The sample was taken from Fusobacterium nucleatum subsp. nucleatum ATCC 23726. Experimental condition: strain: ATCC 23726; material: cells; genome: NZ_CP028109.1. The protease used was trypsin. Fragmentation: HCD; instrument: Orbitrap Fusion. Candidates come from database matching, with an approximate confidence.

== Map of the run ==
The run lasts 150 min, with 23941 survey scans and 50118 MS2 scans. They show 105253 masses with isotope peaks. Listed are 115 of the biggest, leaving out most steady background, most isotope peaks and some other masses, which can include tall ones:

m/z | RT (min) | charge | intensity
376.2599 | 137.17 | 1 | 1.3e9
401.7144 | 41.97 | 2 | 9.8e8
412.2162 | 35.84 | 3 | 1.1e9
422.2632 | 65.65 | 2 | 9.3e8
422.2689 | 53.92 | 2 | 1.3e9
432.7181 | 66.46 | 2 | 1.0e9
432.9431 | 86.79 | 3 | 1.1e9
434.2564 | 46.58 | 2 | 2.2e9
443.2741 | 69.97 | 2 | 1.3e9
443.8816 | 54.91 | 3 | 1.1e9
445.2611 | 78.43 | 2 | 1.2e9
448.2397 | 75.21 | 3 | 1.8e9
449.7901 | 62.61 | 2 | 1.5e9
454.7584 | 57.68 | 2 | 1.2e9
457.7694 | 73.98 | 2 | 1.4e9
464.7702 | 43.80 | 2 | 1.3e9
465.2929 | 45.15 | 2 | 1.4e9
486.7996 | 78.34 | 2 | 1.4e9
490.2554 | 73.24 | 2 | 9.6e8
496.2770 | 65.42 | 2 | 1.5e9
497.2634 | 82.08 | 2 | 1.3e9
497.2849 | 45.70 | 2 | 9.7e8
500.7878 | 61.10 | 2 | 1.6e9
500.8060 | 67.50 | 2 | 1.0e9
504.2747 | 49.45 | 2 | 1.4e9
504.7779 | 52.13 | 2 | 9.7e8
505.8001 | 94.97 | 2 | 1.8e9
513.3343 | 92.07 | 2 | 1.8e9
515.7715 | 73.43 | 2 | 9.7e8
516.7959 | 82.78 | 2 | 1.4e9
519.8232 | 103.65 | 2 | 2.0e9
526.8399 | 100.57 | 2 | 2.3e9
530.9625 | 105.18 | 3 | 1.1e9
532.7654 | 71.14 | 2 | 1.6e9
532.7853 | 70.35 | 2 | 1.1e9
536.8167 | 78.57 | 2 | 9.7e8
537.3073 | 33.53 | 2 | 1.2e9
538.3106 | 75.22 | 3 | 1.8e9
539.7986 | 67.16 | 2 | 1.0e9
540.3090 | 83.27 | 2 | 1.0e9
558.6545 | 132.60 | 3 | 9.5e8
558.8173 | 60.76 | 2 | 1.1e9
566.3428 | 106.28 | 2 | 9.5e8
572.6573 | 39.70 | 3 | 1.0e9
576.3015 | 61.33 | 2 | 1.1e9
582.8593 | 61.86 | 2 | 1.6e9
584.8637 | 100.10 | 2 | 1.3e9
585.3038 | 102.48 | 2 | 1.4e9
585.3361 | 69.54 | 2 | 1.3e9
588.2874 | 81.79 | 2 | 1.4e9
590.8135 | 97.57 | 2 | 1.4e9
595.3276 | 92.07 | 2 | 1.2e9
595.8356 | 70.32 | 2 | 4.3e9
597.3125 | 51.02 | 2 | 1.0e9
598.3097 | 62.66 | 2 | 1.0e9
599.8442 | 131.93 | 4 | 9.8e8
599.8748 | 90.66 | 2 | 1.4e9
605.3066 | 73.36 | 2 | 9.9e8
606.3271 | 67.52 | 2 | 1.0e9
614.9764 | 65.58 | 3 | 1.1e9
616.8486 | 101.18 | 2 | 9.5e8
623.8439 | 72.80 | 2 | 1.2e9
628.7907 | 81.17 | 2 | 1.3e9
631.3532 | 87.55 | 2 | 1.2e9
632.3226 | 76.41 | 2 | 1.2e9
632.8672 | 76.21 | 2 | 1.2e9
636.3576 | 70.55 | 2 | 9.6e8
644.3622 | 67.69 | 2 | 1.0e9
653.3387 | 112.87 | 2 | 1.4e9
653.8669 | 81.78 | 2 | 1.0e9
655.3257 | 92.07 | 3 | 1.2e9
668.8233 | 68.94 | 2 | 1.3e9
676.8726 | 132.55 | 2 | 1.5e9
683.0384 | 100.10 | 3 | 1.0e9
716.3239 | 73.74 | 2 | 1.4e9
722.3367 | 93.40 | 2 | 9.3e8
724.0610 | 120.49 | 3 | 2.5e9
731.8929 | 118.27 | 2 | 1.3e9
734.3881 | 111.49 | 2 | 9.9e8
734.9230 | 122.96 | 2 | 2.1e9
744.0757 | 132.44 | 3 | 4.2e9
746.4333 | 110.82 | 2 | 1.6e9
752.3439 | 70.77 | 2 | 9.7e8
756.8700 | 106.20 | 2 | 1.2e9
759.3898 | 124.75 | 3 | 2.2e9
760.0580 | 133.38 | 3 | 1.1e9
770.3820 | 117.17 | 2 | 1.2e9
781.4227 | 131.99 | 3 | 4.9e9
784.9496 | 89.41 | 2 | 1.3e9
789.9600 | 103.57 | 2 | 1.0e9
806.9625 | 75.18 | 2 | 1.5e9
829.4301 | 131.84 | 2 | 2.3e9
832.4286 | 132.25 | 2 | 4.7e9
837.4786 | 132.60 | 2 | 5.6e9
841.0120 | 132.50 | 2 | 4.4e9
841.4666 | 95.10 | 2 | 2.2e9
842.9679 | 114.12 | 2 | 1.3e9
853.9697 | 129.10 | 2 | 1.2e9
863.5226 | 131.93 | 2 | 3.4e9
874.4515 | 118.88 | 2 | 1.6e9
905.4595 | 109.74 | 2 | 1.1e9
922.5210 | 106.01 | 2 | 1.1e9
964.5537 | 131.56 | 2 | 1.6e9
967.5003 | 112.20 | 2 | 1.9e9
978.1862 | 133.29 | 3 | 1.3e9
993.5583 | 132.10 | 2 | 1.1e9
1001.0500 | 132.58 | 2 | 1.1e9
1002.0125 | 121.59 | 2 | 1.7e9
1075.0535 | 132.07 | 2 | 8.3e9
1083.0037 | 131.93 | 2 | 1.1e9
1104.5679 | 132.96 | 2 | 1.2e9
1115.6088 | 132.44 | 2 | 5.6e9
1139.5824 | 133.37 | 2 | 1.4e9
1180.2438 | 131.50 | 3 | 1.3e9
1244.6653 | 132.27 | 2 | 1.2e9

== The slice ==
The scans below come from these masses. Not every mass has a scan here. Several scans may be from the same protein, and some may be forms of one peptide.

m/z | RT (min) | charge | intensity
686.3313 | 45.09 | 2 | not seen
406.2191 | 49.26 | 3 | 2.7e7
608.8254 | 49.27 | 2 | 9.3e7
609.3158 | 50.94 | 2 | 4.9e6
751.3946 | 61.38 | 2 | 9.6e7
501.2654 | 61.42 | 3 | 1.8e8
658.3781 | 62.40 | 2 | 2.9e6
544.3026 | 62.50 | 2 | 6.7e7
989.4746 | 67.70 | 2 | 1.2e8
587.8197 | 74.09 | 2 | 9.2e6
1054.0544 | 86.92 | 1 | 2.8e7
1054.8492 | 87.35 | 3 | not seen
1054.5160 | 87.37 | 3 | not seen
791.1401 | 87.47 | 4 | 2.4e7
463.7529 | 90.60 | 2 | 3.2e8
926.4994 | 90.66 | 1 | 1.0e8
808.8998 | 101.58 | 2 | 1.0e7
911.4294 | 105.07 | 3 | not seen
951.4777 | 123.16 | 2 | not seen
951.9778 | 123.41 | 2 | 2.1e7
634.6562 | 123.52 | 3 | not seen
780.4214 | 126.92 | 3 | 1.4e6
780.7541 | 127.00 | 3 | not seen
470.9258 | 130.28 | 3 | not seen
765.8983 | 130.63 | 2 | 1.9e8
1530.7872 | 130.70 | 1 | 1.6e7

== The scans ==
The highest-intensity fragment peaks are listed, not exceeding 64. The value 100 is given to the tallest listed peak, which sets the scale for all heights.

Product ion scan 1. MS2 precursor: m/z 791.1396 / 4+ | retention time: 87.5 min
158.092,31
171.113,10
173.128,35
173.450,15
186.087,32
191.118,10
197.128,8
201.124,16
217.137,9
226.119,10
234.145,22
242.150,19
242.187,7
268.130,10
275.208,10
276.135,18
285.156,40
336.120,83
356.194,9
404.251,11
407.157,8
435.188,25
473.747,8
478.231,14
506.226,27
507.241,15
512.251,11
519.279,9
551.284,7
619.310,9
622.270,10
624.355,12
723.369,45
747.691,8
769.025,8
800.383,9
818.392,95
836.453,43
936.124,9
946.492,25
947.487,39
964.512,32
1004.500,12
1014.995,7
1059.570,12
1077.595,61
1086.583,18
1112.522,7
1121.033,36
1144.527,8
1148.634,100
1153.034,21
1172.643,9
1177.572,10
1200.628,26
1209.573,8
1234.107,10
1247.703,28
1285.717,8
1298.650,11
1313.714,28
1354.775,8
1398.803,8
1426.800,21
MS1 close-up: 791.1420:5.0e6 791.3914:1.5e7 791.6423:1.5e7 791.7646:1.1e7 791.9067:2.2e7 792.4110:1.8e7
Putative IDs:
1. NAVAFGALLPDQEDRM[+15.9949]HQRDEYLEISK: 0.60
Protein: Putative dipeptidase (pepD2, D5RFX7), if the peptide is right
Ion assignments: y2 (234.15) | y18(2+) (1153.03) | y18(3+) (769.03) | y19(2+) (1209.57) | y23(3+) (936.12) | b2 (186.09) | b3 (285.16) | b4 (356.19) | y18-CH4SO(2+) (1121.03) | y18-NH3(2+) (1144.53) | y19-CH4SO(2+) (1177.57) | b3-NH3 (268.13) | a2 (158.09)
Further peaks fit a co-eluting peptide: DGYVALQLGFDEKK (2+, m/z 791.91): y2 (275.21) | b3 (336.12) | y3 (404.25) | b4 (435.19) | b5 (506.23) | y4 (519.28) | b6 (619.31) | y6 (723.37) | y7 (836.45) | y8 (964.51) | y9 (1077.60) | y10 (1148.63) | y11 (1247.70)

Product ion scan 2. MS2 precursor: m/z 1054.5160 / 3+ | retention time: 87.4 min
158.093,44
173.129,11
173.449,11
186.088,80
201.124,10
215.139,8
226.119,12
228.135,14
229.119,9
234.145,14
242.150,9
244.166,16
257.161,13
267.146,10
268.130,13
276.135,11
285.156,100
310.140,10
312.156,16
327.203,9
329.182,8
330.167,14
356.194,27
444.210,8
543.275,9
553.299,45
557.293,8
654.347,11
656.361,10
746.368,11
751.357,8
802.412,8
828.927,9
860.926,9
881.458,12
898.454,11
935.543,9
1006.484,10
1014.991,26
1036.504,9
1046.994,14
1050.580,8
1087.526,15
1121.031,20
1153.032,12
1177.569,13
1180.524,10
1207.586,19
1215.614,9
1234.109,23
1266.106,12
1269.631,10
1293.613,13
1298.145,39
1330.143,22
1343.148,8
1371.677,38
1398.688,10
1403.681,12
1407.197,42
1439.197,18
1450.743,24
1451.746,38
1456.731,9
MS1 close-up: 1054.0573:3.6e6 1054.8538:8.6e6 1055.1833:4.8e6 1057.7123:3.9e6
Putative IDs:
1. NAVAFGALLPDQEDRM[+15.9949]HQRDEYLEISK: 0.90
Protein: Putative dipeptidase (pepD2, D5RFX7)
Ion assignments: y2 (234.15) | y7 (881.46) | y13(2+) (860.93) | y16(2+) (1046.99) | y18(2+) (1153.03) | y20(2+) (1266.11) | y22(2+) (1330.14) | y23(2+) (1403.68) | y24(2+) (1439.20) | b2 (186.09) | b3 (285.16) | b4 (356.19) | y13-CH4SO(2+) (828.93) | y16-CH4SO(2+) (1014.99) | y18-CH4SO(2+) (1121.03) | y20-CH4SO(2+) (1234.11) | y22-CH4SO(2+) (1298.15) | y23-CH4SO(2+) (1371.68) | y24-CH4SO(2+) (1407.20) | b3-H2O (267.15) | b3-NH3 (268.13) | a2 (158.09) | a3 (257.16) | AVA internal (242.15) | AFG internal (276.14) | EIS-H2O internal (312.16) | EIS internal (330.17)

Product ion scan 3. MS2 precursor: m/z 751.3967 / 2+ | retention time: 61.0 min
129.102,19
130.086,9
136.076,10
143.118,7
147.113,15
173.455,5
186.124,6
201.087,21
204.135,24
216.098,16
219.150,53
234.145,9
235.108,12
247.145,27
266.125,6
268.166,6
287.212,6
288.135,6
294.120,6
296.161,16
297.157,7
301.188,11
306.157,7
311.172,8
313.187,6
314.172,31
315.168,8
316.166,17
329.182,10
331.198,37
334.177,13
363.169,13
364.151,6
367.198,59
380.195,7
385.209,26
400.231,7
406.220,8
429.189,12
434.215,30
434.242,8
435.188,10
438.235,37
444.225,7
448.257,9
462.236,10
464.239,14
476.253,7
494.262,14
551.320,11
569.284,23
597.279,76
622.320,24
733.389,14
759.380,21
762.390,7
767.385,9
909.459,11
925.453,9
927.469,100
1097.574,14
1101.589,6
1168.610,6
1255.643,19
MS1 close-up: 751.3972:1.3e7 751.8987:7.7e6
Putative IDs:
1. VFSAGIPAHGAYPSK: 0.99
Protein: Putative dipeptidase (pepD2, D5RFX7)
Ion assignments: y1 (147.11) | y2 (234.15) | y3 (331.20) | y4 (494.26) | y6 (622.32) | y7 (759.38) | y7(2+) (380.20) | y9 (927.47) | y9(2+) (464.24) | y11 (1097.57) | y12 (1168.61) | y13 (1255.64) | b2 (247.15) | b3 (334.18) | b5 (462.24) | y1-H2O (129.10) | y1-NH3 (130.09) | y3-H2O (313.19) | y3-NH3 (314.17) | y4-H2O (476.25) | y9-H2O (909.46) | b3-H2O (316.17) | b5-H2O (444.23) | a2 (219.15) | a5 (434.24) | SAG internal (216.10) | FS internal (235.11) | AHG internal (266.13) | GIP internal (268.17) | PAH internal (306.16) | SAGI internal (329.18) | FSAG internal (363.17) | HGAY internal (429.19) | PAHGA internal (434.22) | PAHGAY internal (597.28) | Imm-Y (136.08)

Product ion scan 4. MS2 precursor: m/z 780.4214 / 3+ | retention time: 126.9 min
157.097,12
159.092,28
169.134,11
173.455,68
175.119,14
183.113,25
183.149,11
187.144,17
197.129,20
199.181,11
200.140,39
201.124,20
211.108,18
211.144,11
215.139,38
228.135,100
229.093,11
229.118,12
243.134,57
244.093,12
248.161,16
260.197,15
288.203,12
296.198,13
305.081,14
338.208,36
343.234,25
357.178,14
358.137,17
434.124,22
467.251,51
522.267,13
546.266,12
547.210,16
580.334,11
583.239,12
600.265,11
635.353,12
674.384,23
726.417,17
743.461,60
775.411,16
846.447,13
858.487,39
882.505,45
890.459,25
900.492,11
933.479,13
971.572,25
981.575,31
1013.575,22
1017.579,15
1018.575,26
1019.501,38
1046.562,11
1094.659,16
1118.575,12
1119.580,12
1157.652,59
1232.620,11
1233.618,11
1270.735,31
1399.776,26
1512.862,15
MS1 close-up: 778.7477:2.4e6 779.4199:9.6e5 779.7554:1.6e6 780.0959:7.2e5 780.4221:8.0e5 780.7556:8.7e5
Putative IDs:
1. INLENNELEIWIDMRIPVK: 0.99
Protein: Putative dipeptidase (pepD2, D5RFX7)
Ion assignments: y3 (343.23) | y6 (743.46) | y7 (858.49) | y8 (971.57) | y9 (1157.65) | y10 (1270.74) | y11 (1399.78) | y12 (1512.86) | b2 (228.14) | b2-NH3 (211.11) | a2 (200.14) | NLE internal (357.18) | ENN internal (358.14) | Imm-W (159.09)

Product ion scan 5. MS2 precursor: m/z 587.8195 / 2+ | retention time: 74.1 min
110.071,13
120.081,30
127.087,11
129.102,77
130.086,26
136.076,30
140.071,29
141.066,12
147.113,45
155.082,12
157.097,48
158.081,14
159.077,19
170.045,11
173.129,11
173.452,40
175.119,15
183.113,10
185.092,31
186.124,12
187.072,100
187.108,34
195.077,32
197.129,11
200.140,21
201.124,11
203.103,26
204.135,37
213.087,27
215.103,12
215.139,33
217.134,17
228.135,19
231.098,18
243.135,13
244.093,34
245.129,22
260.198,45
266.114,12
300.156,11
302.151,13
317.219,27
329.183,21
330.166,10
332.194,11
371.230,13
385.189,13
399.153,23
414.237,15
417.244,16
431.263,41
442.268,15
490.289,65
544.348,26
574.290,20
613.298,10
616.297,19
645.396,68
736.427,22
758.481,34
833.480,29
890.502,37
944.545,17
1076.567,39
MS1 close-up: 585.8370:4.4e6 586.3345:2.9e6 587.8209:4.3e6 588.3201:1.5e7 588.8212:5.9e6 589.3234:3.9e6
Putative IDs:
1. ETGELTLNLGK: 0.99
Protein: Putative dipeptidase (pepD2, D5RFX7)
Ion assignments: y1 (147.11) | y2 (204.14) | y3 (317.22) | y4 (431.26) | y5 (544.35) | y6 (645.40) | y7 (758.48) | y9 (944.55) | b2 (231.10) | y1-H2O (129.10) | y1-NH3 (130.09) | y2-H2O (186.12) | y2-NH3 (187.11) | y4-NH3 (414.24) | y7-NH3(2+) (371.23) | b2-H2O (213.09) | b4-H2O (399.15) | a2 (203.10) | GEL internal (300.16) | TLN internal (329.18) | LTLN internal (442.27)
Further peaks fit a co-eluting peptide: VGEGPFVTEIK (2+, m/z 588.32): b2 (157.10) | y2 (260.20) | y4 (490.29) | y6 (736.43) | y7 (833.48) | y8 (890.50) | y10 (1076.57)

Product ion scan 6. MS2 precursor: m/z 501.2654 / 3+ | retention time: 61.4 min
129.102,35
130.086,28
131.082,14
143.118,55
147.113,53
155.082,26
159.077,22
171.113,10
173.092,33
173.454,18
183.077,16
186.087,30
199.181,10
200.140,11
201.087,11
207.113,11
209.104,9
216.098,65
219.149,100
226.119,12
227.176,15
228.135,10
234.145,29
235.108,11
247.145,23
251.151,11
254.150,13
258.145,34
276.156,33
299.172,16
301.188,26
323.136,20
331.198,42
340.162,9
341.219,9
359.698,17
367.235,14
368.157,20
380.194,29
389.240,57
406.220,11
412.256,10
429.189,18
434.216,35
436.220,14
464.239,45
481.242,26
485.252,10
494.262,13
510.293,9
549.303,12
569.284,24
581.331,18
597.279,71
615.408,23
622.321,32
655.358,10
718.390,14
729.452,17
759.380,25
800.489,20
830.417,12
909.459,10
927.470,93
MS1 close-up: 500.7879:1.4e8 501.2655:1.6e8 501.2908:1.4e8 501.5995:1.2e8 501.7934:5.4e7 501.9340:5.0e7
The same neutral mass as scan 3, at another charge and at about the same time. Shared peaks include scan 3's y2, y3, y4, y6, y7, y7(2+), y9 and y9(2+).
Putative IDs:
1. VFSAGIPAHGAYPSK: 0.99
Protein: Putative dipeptidase (pepD2, D5RFX7)
Ion assignments: y1 (147.11) | y2 (234.15) | y3 (331.20) | y4 (494.26) | y6 (622.32) | y7 (759.38) | y7(2+) (380.19) | y8 (830.42) | y9 (927.47) | y9(2+) (464.24) | b2 (247.15) | y1-H2O (129.10) | y1-NH3 (130.09) | y9-H2O (909.46) | a2 (219.15) | SAG internal (216.10) | HGAY internal (429.19) | PAHGA internal (434.22) | PAHGAY internal (597.28)
Further peaks fit a co-eluting peptide: EAANIILEK (2+, m/z 500.79): b2 (201.09) | y2 (276.16) | y3 (389.24) | y5 (615.41) | y6 (729.45) | y7 (800.49)

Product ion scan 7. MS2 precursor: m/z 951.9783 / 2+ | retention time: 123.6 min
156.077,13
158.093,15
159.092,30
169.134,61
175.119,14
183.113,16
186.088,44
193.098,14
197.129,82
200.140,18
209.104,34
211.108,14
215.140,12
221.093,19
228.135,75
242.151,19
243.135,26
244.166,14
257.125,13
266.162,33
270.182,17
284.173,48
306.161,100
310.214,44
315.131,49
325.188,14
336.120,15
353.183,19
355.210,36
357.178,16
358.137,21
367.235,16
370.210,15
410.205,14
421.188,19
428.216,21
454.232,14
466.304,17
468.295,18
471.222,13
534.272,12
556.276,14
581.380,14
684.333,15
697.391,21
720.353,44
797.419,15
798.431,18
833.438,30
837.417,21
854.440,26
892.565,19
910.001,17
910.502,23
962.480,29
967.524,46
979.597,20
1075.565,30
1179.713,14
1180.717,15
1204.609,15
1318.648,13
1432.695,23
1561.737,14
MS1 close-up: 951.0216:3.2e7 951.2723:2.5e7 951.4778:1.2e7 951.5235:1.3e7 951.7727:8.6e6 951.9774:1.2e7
Putative IDs:
1. INLENNELEIWIDMR as its M+1 isotope: 0.99
Protein: Putative dipeptidase (pepD2, D5RFX7)
Ion assignments: y1 (175.12) | y2 (306.16) | y3 (421.19) | y4 (534.27) | y5 (720.35) | y6 (833.44) | y7 (962.48) | y8 (1075.57) | y9 (1204.61) | y10 (1318.65) | y11 (1432.70) | y12 (1561.74) | b2 (228.14) | y1-NH3 (158.09) | b2-NH3 (211.11) | a2 (200.14) | NLE internal (357.18) | ENN internal (358.14) | NLEN internal (471.22) | Imm-W (159.09)

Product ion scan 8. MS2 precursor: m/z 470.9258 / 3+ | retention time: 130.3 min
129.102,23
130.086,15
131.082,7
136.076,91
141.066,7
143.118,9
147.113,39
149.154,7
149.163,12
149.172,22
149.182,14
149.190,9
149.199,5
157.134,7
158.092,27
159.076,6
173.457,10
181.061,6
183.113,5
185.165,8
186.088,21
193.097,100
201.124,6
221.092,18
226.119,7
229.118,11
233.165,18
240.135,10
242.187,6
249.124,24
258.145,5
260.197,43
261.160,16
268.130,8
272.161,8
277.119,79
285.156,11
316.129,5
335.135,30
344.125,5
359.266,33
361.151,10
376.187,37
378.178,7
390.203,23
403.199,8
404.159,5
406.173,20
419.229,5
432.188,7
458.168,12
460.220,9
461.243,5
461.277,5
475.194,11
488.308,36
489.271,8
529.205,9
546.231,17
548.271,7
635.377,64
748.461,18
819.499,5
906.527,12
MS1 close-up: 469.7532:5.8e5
Putative IDs:
1. GYNAVSALFEVLK: 0.99
Protein: Putative dipeptidase (pepD2, D5RFX7)
Ion assignments: y1 (147.11) | y2 (260.20) | y3 (359.27) | y4 (488.31) | y5 (635.38) | y6 (748.46) | y7 (819.50) | y8 (906.53) | b2 (221.09) | b3 (335.14) | b4 (406.17) | y1-H2O (129.10) | y1-NH3 (130.09) | y2-H2O (242.19) | a2 (193.10) | a4 (378.18) | SA-CO internal (131.08) | SA-H2O internal (141.07) | NA-CO internal (158.09) | SA internal (159.08) | NA internal (186.09) | EV-CO internal (201.12) | EV internal (229.12) | LF-CO internal (233.17) | AVS-H2O internal (240.14) | FE-CO internal (249.12) | AVS internal (258.15) | LF internal (261.16) | SAL internal (272.16) | FE internal (277.12) | NAV internal (285.16) | FEV internal (376.19) | LFE internal (390.20) | SALF internal (419.23) | ALFE internal (461.24) | LFEV internal (489.27) | Imm-Y (136.08)

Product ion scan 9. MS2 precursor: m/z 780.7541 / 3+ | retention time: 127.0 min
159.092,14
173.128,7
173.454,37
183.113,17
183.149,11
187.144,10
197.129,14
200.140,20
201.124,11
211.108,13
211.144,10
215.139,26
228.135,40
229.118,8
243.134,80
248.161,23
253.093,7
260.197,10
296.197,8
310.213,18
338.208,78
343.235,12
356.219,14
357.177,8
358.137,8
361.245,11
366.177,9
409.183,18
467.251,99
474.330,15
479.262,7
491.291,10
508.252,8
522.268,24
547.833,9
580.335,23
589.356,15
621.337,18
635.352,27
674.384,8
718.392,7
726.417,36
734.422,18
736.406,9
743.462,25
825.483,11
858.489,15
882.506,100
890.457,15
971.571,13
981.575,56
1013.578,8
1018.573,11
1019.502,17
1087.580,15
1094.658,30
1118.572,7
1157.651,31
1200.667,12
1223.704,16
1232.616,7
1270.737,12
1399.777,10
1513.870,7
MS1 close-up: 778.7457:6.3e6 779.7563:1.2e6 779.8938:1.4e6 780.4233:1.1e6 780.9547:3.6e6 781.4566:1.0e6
Putative IDs:
1. INLENNELEIWIDMRIPVK as its M+1 isotope: 0.85
Protein: Putative dipeptidase (pepD2, D5RFX7)
Ion assignments: y3 (343.24) | y6 (743.46) | y7 (858.49) | y8 (971.57) | y9 (1157.65) | y10 (1270.74) | y11 (1399.78) | b2 (228.14) | b2-NH3 (211.11) | a2 (200.14) | Imm-W (159.09)

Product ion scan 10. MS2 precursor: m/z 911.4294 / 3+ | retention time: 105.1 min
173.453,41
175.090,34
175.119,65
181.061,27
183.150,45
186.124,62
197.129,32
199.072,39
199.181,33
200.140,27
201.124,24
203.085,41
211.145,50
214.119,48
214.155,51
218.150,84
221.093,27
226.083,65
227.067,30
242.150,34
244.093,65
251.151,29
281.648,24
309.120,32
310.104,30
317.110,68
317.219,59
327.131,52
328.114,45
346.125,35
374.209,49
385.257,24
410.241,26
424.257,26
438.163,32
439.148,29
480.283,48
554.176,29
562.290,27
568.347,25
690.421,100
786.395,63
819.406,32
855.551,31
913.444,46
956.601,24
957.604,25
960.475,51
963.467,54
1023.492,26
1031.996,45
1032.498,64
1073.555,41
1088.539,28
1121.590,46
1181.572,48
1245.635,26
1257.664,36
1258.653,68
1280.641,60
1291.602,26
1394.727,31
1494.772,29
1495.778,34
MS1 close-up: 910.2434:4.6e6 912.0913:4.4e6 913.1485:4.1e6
Putative IDs:
1. ENTEDYGYEFLLHSN[+0.9840]TQPLYVAK: 0.75
2. ENTEDYGYEFLLHSNTQ[+0.9840]PLYVAK: 0.10
Protein: Putative dipeptidase (pepD2, D5RFX7)
Ion assignments (top candidate): y2 (218.15) | y3 (317.22) | y4 (480.28) | y6 (690.42) | y10 (1121.59) | y11 (1258.65) | b2 (244.09) | y2-H2O (200.14) | y2-NH3 (201.12) | b2-H2O (226.08) | b2-NH3 (227.07) | b3-H2O (327.13) | b3-NH3 (328.11) | TED internal (346.13) | PLY internal (374.21)

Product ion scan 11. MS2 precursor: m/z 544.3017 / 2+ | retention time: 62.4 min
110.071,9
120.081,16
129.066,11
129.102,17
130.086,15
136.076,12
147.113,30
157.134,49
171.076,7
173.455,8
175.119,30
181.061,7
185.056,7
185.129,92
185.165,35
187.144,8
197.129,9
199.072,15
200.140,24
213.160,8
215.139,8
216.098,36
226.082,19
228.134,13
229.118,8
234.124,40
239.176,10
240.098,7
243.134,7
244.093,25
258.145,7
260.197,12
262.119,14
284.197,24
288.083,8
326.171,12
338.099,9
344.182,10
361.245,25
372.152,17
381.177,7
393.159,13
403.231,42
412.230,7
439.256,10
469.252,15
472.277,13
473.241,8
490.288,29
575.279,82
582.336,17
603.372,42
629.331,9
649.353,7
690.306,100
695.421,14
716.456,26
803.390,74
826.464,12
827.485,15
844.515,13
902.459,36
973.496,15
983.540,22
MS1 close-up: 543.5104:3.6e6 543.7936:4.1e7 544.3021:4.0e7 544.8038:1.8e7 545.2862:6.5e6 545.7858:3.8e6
Putative IDs:
1. NEQIIETIK: 0.99
Protein: Putative dipeptidase (pepD2, D5RFX7)
Ion assignments: y1 (147.11) | y2 (260.20) | y3 (361.25) | y4 (490.29) | y5 (603.37) | y6 (716.46) | y7 (844.52) | b2 (244.09) | b3 (372.15) | y1-H2O (129.10) | y1-NH3 (130.09) | y4-H2O (472.28) | y7-NH3 (827.49) | b2-H2O (226.08) | a2 (216.10) | IET-H2O internal (326.17) | IET internal (344.18)
Further peaks fit a co-eluting peptide: LAVIDGDVER (2+, m/z 543.79): y1 (175.12) | b2 (185.13) | b3 (284.20) | y3 (403.23) | y5 (575.28) | y6 (690.31) | y7 (803.39) | y8 (902.46) | y9 (973.50)

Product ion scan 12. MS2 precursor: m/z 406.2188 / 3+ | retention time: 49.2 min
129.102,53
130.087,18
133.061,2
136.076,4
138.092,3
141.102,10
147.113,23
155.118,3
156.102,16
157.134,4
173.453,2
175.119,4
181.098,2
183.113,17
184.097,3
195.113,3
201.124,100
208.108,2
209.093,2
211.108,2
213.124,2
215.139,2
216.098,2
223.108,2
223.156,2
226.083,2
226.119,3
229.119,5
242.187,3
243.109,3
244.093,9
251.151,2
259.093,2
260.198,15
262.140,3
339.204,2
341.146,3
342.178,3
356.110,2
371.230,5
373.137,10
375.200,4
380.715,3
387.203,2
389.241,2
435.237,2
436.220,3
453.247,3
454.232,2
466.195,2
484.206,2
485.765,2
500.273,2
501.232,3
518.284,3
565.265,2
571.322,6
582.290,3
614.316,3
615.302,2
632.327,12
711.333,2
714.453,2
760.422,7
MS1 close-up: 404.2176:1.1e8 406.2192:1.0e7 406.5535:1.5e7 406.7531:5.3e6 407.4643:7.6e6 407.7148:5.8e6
Putative IDs:
1. DIEVKNEELK: 0.99
Protein: Putative dipeptidase (pepD2, D5RFX7)
Ion assignments: y1 (147.11) | y2 (260.20) | y3 (389.24) | y4 (518.28) | y5 (632.33) | y6 (760.42) | y6(2+) (380.72) | b2 (229.12) | y1-H2O (129.10) | y1-NH3 (130.09) | y2-H2O (242.19) | y3-H2O (371.23) | y4-H2O (500.27) | y5-H2O (614.32) | y5-NH3 (615.30) | y8-H2O(2+) (485.77) | b2-H2O (211.11) | a2 (201.12) | NE-CO internal (216.10) | NE-H2O internal (226.08) | NE internal (244.09) | EE internal (259.09) | NEE internal (373.14) | KNEE internal (501.23)

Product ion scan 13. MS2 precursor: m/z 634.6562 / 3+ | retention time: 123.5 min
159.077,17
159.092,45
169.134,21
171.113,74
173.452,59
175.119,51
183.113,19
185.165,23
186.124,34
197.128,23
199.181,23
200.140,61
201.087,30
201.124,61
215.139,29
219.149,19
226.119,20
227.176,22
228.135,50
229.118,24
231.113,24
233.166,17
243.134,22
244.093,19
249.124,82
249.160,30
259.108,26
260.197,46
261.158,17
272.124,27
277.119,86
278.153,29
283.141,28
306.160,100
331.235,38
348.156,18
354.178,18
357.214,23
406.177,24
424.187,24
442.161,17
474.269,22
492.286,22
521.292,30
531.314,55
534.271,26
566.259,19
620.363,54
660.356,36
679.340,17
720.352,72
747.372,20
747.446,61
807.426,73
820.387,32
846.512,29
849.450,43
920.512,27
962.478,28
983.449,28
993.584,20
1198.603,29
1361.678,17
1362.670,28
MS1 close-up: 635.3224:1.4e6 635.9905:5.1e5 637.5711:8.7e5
Against scan 4, the neutral mass is about 437.30 Da lighter. Recurring here: scan 4's b2. Shifted by that mass: scan 4's y6 to 306.16 (y2 here), y8 to 534.27 (y4 here), y9 to 720.35 (y5 here), y11 to 962.48 (y7 here).
Putative IDs:
1. INLENNELEIWIDMR: 0.90
Protein: Putative dipeptidase (pepD2, D5RFX7)
Ion assignments: y1 (175.12) | y2 (306.16) | y4 (534.27) | y5 (720.35) | y7 (962.48) | b2 (228.14) | a2 (200.14) | Imm-W (159.09)

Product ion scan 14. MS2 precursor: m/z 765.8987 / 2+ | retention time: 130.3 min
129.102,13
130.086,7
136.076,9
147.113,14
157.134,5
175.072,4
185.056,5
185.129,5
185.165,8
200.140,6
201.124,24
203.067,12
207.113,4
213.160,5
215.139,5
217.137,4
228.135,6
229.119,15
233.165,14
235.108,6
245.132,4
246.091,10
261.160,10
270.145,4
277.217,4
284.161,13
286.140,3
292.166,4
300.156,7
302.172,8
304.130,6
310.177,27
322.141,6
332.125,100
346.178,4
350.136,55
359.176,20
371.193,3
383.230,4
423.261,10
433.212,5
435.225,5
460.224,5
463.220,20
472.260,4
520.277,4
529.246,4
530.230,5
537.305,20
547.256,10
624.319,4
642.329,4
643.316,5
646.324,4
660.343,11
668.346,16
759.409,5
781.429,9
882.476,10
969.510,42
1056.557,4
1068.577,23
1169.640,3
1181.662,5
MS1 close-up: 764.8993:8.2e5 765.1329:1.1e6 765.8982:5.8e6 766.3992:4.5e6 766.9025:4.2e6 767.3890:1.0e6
Putative IDs:
1. DSFLVSTLMNIYK: 0.99
Protein: Putative dipeptidase (pepD2, D5RFX7)
Ion assignments: y1 (147.11) | y2 (310.18) | y3 (423.26) | y4 (537.31) | y5 (668.35) | y6 (781.43) | y7 (882.48) | y8 (969.51) | y9 (1068.58) | y10 (1181.66) | b2 (203.07) | b3 (350.14) | b4 (463.22) | y1-H2O (129.10) | y1-NH3 (130.09) | y2-H2O (292.17) | y4-NH3 (520.28) | b2-H2O (185.06) | b3-H2O (332.13) | a2 (175.07) | a3 (322.14) | a4 (435.23) | LV-CO internal (185.17) | NI-CO internal (200.14) | SF-CO internal (207.11) | LV internal (213.16) | TL internal (215.14) | LM-CO internal (217.14) | NI internal (228.14) | FL-CO internal (233.17) | SF internal (235.11) | LM internal (245.13) | MN internal (246.09) | FL internal (261.16) | STL-H2O internal (284.16) | STL internal (302.17) | TLM internal (346.18) | LMN internal (359.18) | STLM internal (433.21) | TLMN internal (460.22) | LMNI internal (472.26) | Imm-Y (136.08)

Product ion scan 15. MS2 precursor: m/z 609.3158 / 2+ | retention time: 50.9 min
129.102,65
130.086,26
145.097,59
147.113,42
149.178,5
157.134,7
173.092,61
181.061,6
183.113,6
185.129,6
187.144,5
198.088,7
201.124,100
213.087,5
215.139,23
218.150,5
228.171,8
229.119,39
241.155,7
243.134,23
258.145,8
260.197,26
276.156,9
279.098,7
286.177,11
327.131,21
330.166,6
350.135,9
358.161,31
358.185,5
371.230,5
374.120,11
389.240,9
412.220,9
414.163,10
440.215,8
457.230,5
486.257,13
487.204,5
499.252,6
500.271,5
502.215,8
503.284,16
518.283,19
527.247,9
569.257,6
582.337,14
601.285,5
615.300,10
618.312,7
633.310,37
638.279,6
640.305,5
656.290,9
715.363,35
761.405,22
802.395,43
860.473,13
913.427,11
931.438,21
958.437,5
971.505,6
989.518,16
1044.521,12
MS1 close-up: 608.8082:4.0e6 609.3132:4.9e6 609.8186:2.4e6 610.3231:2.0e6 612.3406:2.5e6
Against scan 12, the neutral mass is about 0.98 Da heavier. Shared peaks include scan 12's b2, y1, y2, y3 and y4. Shifted by that mass: scan 12's y5 to 633.31, y6 to 761.41.
Putative IDs:
1. DIEVKN[+0.9840]EELK: 0.99
Protein: Putative dipeptidase (pepD2, D5RFX7)
Ion assignments: y1 (147.11) | y2 (260.20) | y3 (389.24) | y4 (518.28) | y5 (633.31) | y6 (761.41) | y7 (860.47) | y8 (989.52) | b2 (229.12) | b3 (358.16) | b4 (457.23) | b8 (958.44) | y1-H2O (129.10) | y1-NH3 (130.09) | y3-H2O (371.23) | y4-H2O (500.27) | y5-H2O (615.30) | y8-H2O (971.51) | y8-H2O(2+) (486.26) | a2 (201.12) | a3 (330.17) | IE-CO internal (215.14) | VK internal (228.17) | IE internal (243.13) | N[+0.9840]EE internal (374.12) | N[+0.9840]EEL internal (487.20) | KN[+0.9840]EE internal (502.22)

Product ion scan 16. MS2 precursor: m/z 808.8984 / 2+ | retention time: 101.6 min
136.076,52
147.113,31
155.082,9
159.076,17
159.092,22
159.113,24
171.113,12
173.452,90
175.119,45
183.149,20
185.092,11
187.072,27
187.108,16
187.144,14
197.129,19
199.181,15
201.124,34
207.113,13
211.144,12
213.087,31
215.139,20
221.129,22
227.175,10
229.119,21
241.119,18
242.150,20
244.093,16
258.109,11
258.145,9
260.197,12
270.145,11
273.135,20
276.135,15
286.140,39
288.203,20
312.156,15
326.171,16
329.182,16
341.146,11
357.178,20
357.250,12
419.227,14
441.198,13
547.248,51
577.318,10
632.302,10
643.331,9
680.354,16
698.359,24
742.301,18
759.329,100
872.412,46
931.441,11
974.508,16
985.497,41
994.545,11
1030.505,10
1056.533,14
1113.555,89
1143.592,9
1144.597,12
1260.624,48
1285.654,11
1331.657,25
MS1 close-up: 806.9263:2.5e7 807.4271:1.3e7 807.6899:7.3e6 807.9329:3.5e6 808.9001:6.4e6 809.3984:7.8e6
Putative IDs:
1. N[+0.9840]AVAFGALLPDQEDR: 0.98
Protein: Putative dipeptidase (pepD2, D5RFX7)
Ion assignments: y1 (175.12) | y4 (547.25) | y6 (759.33) | y7 (872.41) | y8 (985.50) | y9 (1056.53) | y10 (1113.56) | y11 (1260.62) | y12 (1331.66) | b2 (187.07) | b3 (286.14) | b4 (357.18) | b7 (632.30) | y6-NH3 (742.30) | a2 (159.08) | a3 (258.15) | a4 (329.18) | AV internal (171.11) | LP-CO internal (183.15) | PD-CO internal (185.09) | LL-CO internal (199.18) | LP internal (211.14) | PD internal (213.09) | LL internal (227.18) | AVA internal (242.15) | DQ internal (244.09) | QE internal (258.11) | AFG internal (276.14) | LPD internal (326.17) | PDQ internal (341.15)

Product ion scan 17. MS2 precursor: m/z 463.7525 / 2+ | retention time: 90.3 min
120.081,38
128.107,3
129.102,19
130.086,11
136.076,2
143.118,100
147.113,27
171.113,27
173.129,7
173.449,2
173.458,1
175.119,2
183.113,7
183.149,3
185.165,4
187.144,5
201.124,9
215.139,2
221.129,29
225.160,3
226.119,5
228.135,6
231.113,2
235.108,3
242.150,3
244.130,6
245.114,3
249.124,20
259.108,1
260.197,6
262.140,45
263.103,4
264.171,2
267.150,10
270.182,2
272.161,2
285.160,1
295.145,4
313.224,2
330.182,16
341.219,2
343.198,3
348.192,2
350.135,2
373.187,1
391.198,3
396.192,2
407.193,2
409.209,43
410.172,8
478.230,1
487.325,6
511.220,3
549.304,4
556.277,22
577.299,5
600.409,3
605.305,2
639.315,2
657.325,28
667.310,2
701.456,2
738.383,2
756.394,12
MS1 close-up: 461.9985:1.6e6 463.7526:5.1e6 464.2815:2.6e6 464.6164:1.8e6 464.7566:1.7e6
Putative IDs:
1. GLVTFFDK: 0.99
Protein: Putative dipeptidase (pepD2, D5RFX7)
Ion assignments: y1 (147.11) | y2 (262.14) | y3 (409.21) | y4 (556.28) | y5 (657.33) | y6 (756.39) | b2 (171.11) | b3 (270.18) | y1-H2O (129.10) | y1-NH3 (130.09) | y2-H2O (244.13) | y2-NH3 (245.11) | y3-H2O (391.20) | y5-H2O (639.32) | y6-H2O (738.38) | a2 (143.12) | VT-CO internal (173.13) | VT-H2O internal (183.11) | VT internal (201.12) | TF-CO internal (221.13) | TF-H2O internal (231.11) | FD-CO internal (235.11) | TF internal (249.12) | FD internal (263.10) | FF-CO internal (267.15) | FF internal (295.15) | VTF-H2O internal (330.18) | VTF internal (348.19) | TFF internal (396.19) | FFD internal (410.17) | TFFD internal (511.22) | Imm-F (120.08)

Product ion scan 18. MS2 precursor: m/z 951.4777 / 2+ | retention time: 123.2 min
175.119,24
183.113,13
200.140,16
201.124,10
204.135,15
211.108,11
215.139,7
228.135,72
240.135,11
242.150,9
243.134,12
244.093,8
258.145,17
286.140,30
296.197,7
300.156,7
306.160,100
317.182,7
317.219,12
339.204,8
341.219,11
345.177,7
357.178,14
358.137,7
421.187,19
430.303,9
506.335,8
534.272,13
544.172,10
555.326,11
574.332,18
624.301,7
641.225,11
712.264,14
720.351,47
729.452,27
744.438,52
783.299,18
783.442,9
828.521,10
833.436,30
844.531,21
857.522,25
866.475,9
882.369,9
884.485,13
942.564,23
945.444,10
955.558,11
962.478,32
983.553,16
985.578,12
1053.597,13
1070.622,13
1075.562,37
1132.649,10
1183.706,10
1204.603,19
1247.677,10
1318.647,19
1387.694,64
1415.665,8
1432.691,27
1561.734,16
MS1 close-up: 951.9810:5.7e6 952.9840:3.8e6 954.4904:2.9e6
The same neutral mass as scan 13, in a different charge state and at about the same time. Shared peaks include that scan's b2, y1, y2, y4, y5 and y7.
Putative IDs:
1. INLENNELEIWIDMR: 0.99
Protein: Putative dipeptidase (pepD2, D5RFX7)
Ion assignments: y1 (175.12) | y2 (306.16) | y3 (421.19) | y4 (534.27) | y5 (720.35) | y6 (833.44) | y7 (962.48) | y8 (1075.56) | y9 (1204.60) | y10 (1318.65) | y11 (1432.69) | y12 (1561.73) | b2 (228.14) | b3 (341.22) | y7-NH3 (945.44) | y11-NH3 (1415.67) | b2-NH3 (211.11) | a2 (200.14) | LE-CO internal (215.14) | LE internal (243.13) | EN internal (244.09) | NLE internal (357.18) | ENN internal (358.14)

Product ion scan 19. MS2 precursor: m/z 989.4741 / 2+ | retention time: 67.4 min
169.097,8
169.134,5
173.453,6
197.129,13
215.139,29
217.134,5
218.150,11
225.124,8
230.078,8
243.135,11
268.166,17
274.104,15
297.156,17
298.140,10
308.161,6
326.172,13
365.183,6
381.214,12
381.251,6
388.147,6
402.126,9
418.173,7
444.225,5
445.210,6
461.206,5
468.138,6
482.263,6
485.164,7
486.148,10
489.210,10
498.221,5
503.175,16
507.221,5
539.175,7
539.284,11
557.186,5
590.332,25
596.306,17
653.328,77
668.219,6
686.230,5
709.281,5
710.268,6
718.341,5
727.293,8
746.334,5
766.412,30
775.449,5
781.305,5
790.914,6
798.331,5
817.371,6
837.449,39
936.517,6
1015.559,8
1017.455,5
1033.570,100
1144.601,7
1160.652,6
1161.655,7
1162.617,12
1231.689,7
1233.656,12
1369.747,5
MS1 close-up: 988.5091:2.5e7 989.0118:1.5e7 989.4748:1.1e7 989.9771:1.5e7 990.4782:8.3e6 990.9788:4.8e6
Putative IDs:
1. ELTGDNDAEPVAIGGGTYAK: 0.99
Protein: Putative dipeptidase (pepD2, D5RFX7)
Ion assignments: y2 (218.15) | y3 (381.21) | y4 (482.26) | y5 (539.28) | y6 (596.31) | y7 (653.33) | y8 (766.41) | y9 (837.45) | y10 (936.52) | y11 (1033.57) | y12 (1162.62) | y13 (1233.66) | b2 (243.14) | y11-H2O (1015.56) | y12-H2O (1144.60) | b2-H2O (225.12) | b3-H2O (326.17) | b5-H2O (498.22) | b7-H2O (727.29) | b8-H2O (798.33) | a2 (215.14) | PV-CO internal (169.13) | PV internal (197.13) | DN internal (230.08) | PVA internal (268.17) | TGD internal (274.10) | AEP internal (298.14) | PVAI internal (381.25) | TGDN internal (388.15) | GDND internal (402.13)

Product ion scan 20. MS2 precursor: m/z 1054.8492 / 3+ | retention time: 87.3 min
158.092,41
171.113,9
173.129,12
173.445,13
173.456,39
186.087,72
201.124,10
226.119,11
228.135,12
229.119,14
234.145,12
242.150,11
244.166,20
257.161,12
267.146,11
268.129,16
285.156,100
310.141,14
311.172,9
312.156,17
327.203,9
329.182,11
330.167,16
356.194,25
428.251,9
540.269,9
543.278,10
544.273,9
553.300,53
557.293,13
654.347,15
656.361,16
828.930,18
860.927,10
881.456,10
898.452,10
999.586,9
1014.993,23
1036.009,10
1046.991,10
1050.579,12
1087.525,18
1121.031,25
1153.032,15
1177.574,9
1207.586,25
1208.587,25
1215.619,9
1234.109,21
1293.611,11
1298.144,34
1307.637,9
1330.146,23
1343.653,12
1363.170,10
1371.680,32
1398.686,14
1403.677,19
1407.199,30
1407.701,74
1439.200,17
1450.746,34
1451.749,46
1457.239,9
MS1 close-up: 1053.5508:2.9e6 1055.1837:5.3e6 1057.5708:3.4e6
Putative IDs:
1. NAVAFGALLPDQEDRM[+15.9949]HQRDEYLEISK as its M+1 isotope: 0.90
Protein: Putative dipeptidase (pepD2, D5RFX7)
Ion assignments: y2 (234.15) | y7 (881.46) | y13(2+) (860.93) | y16(2+) (1046.99) | y18(2+) (1153.03) | y22(2+) (1330.15) | y23(2+) (1403.68) | y24(2+) (1439.20) | b2 (186.09) | b3 (285.16) | b4 (356.19) | y13-CH4SO(2+) (828.93) | y16-CH4SO(2+) (1014.99) | y18-CH4SO(2+) (1121.03) | y22-CH4SO(2+) (1298.14) | y23-CH4SO(2+) (1371.68) | y24-CH4SO(2+) (1407.20) | b3-H2O (267.15) | b3-NH3 (268.13) | a2 (158.09) | a3 (257.16) | AVA internal (242.15) | EIS-H2O internal (312.16) | EIS internal (330.17) | y24-CH4SO(2+) isotope (1407.70)

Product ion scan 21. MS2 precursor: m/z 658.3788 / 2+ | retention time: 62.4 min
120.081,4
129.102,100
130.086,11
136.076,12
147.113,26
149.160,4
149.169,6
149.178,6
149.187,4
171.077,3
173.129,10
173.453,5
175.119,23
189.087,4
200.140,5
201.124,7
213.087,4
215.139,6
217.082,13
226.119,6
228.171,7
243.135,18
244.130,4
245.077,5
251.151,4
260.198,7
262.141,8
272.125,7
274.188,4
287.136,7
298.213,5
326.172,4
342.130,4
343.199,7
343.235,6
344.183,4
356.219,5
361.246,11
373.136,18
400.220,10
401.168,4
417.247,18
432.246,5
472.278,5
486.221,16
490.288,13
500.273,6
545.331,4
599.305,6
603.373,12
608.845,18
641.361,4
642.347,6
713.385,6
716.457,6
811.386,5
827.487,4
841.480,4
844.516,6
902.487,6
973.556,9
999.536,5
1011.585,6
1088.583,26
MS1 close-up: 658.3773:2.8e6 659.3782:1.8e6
Against scan 11, this peptide measures about 228.15 Da heavier. Recurring here: scan 11's y1, y2, y3, y4, y5, y6 and y7.
Putative IDs:
1. VKN[+0.9840]EQIIETIK: 0.99
Protein: Putative dipeptidase (pepD2, D5RFX7)
Ion assignments: y1 (147.11) | y2 (260.20) | y3 (361.25) | y4 (490.29) | y5 (603.37) | y6 (716.46) | y7 (844.52) | y8 (973.56) | y9 (1088.58) | y10(2+) (608.85) | b2 (228.17) | b3 (343.20) | b6 (713.39) | y1-H2O (129.10) | y1-NH3 (130.09) | y3-H2O (343.24) | y4-H2O (472.28) | y7-NH3 (827.49) | b3-NH3 (326.17) | IET internal (344.18) | IIE internal (356.22) | N[+0.9840]EQ internal (373.14) | N[+0.9840]EQI internal (486.22)

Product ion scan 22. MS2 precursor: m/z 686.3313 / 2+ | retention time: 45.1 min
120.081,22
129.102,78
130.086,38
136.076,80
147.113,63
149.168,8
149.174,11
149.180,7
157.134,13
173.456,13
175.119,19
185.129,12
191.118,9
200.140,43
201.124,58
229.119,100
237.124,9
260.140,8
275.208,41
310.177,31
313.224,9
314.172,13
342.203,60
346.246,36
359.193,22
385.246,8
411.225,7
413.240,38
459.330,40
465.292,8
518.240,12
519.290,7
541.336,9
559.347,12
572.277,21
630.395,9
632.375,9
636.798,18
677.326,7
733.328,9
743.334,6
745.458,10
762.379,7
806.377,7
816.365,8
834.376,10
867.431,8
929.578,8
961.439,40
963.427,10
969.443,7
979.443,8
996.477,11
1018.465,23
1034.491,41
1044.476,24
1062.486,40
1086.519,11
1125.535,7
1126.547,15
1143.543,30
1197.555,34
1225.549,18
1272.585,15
Putative IDs:
1. VEFEREGNTYK: 0.99
Protein: Putative dipeptidase (pepD2, D5RFX7)
Ion assignments: y1 (147.11) | y2 (310.18) | y3 (411.23) | y7 (867.43) | y8 (996.48) | y9 (1143.54) | y9(2+) (572.28) | y10 (1272.59) | y10(2+) (636.80) | b2 (229.12) | b8 (961.44) | b9 (1062.49) | b10 (1225.55) | y1-H2O (129.10) | y1-NH3 (130.09) | y8-NH3 (979.44) | y9-H2O (1125.54) | b9-H2O (1044.48) | a2 (201.12) | a9 (1034.49) | a10 (1197.56) | precursor-H2O(2+) (677.33) | Imm-F (120.08) | Imm-Y (136.08)

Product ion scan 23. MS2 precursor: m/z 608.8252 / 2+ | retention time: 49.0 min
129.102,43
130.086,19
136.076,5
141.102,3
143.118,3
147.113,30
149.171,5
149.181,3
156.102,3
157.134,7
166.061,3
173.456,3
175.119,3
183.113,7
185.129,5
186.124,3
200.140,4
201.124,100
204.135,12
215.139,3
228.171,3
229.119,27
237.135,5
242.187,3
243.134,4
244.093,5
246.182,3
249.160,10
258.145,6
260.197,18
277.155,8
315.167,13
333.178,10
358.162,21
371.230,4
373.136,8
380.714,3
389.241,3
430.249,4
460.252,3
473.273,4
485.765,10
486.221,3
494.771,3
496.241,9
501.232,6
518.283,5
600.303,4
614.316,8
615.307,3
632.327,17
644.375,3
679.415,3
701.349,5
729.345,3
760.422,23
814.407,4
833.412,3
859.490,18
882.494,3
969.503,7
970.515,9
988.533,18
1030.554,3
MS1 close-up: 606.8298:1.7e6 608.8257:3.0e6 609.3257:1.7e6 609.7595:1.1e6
Same neutral mass as scan 12, in a different charge state and at about the same time. The peaks in common include scan 12's b2, y1, y2, y3, y4, y5, y6 and y6(2+).
Putative IDs:
1. DIEVKNEELK: 0.99
Protein: Putative dipeptidase (pepD2, D5RFX7)
Ion assignments: y1 (147.11) | y2 (260.20) | y3 (389.24) | y4 (518.28) | y5 (632.33) | y6 (760.42) | y6(2+) (380.71) | y7 (859.49) | y7(2+) (430.25) | y8 (988.53) | y8(2+) (494.77) | b2 (229.12) | b3 (358.16) | y1-H2O (129.10) | y1-NH3 (130.09) | y2-H2O (242.19) | y3-H2O (371.23) | y5-H2O (614.32) | y8-H2O (970.52) | y8-H2O(2+) (485.77) | a2 (201.12) | IE-CO internal (215.14) | VK internal (228.17) | IE internal (243.13) | NE internal (244.09) | NEE internal (373.14) | NEEL internal (486.22) | KNEE internal (501.23)

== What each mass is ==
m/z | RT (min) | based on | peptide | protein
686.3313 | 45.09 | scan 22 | VEFEREGNTYK | pepD2
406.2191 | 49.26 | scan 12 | DIEVKNEELK | pepD2
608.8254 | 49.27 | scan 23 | DIEVKNEELK | pepD2
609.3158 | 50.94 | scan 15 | DIEVKN[+0.9840]EELK | pepD2
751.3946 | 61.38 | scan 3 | VFSAGIPAHGAYPSK | pepD2
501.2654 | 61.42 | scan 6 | VFSAGIPAHGAYPSK | pepD2
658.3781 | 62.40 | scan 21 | VKN[+0.9840]EQIIETIK | pepD2
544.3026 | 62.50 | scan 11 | NEQIIETIK | pepD2
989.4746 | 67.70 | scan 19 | ELTGDNDAEPVAIGGGTYAK | pepD2
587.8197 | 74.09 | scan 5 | ETGELTLNLGK | pepD2
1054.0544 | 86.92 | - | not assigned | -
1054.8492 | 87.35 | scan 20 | NAVAFGALLPDQEDRM[+15.9949]HQRDEYLEISK as its M+1 isotope | pepD2
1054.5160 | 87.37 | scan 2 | NAVAFGALLPDQEDRM[+15.9949]HQRDEYLEISK | pepD2
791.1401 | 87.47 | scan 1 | NAVAFGALLPDQEDRM[+15.9949]HQRDEYLEISK (uncertain) | pepD2, if the peptide is right
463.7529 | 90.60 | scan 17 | GLVTFFDK | pepD2
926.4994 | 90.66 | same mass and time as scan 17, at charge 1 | GLVTFFDK | pepD2
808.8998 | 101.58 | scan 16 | N[+0.9840]AVAFGALLPDQEDR | pepD2
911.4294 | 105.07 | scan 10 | ENTEDYGYEFLLHSN[+0.9840]TQPLYVAK (site uncertain) | pepD2
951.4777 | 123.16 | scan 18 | INLENNELEIWIDMR | pepD2
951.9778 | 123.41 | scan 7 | INLENNELEIWIDMR as its M+1 isotope | pepD2
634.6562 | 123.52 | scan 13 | INLENNELEIWIDMR | pepD2
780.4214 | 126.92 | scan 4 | INLENNELEIWIDMRIPVK | pepD2
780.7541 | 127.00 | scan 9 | INLENNELEIWIDMRIPVK as its M+1 isotope | pepD2
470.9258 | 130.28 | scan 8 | GYNAVSALFEVLK | pepD2
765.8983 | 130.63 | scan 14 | DSFLVSTLMNIYK | pepD2
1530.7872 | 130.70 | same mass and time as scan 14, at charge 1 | DSFLVSTLMNIYK | pepD2

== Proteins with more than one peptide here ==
- Scans 2, 3, 4, 5, 6, 7, 8, 9, 10, 11, 12, 13, 14, 15, 16, 17, 18, 19, 20, 21, 22 and 23: 15 peptides of Putative dipeptidase (pepD2, D5RFX7). These scans cover residues 234-290, 309-405 and 409-435 of its 452 residues. Scan 1 may belong here too.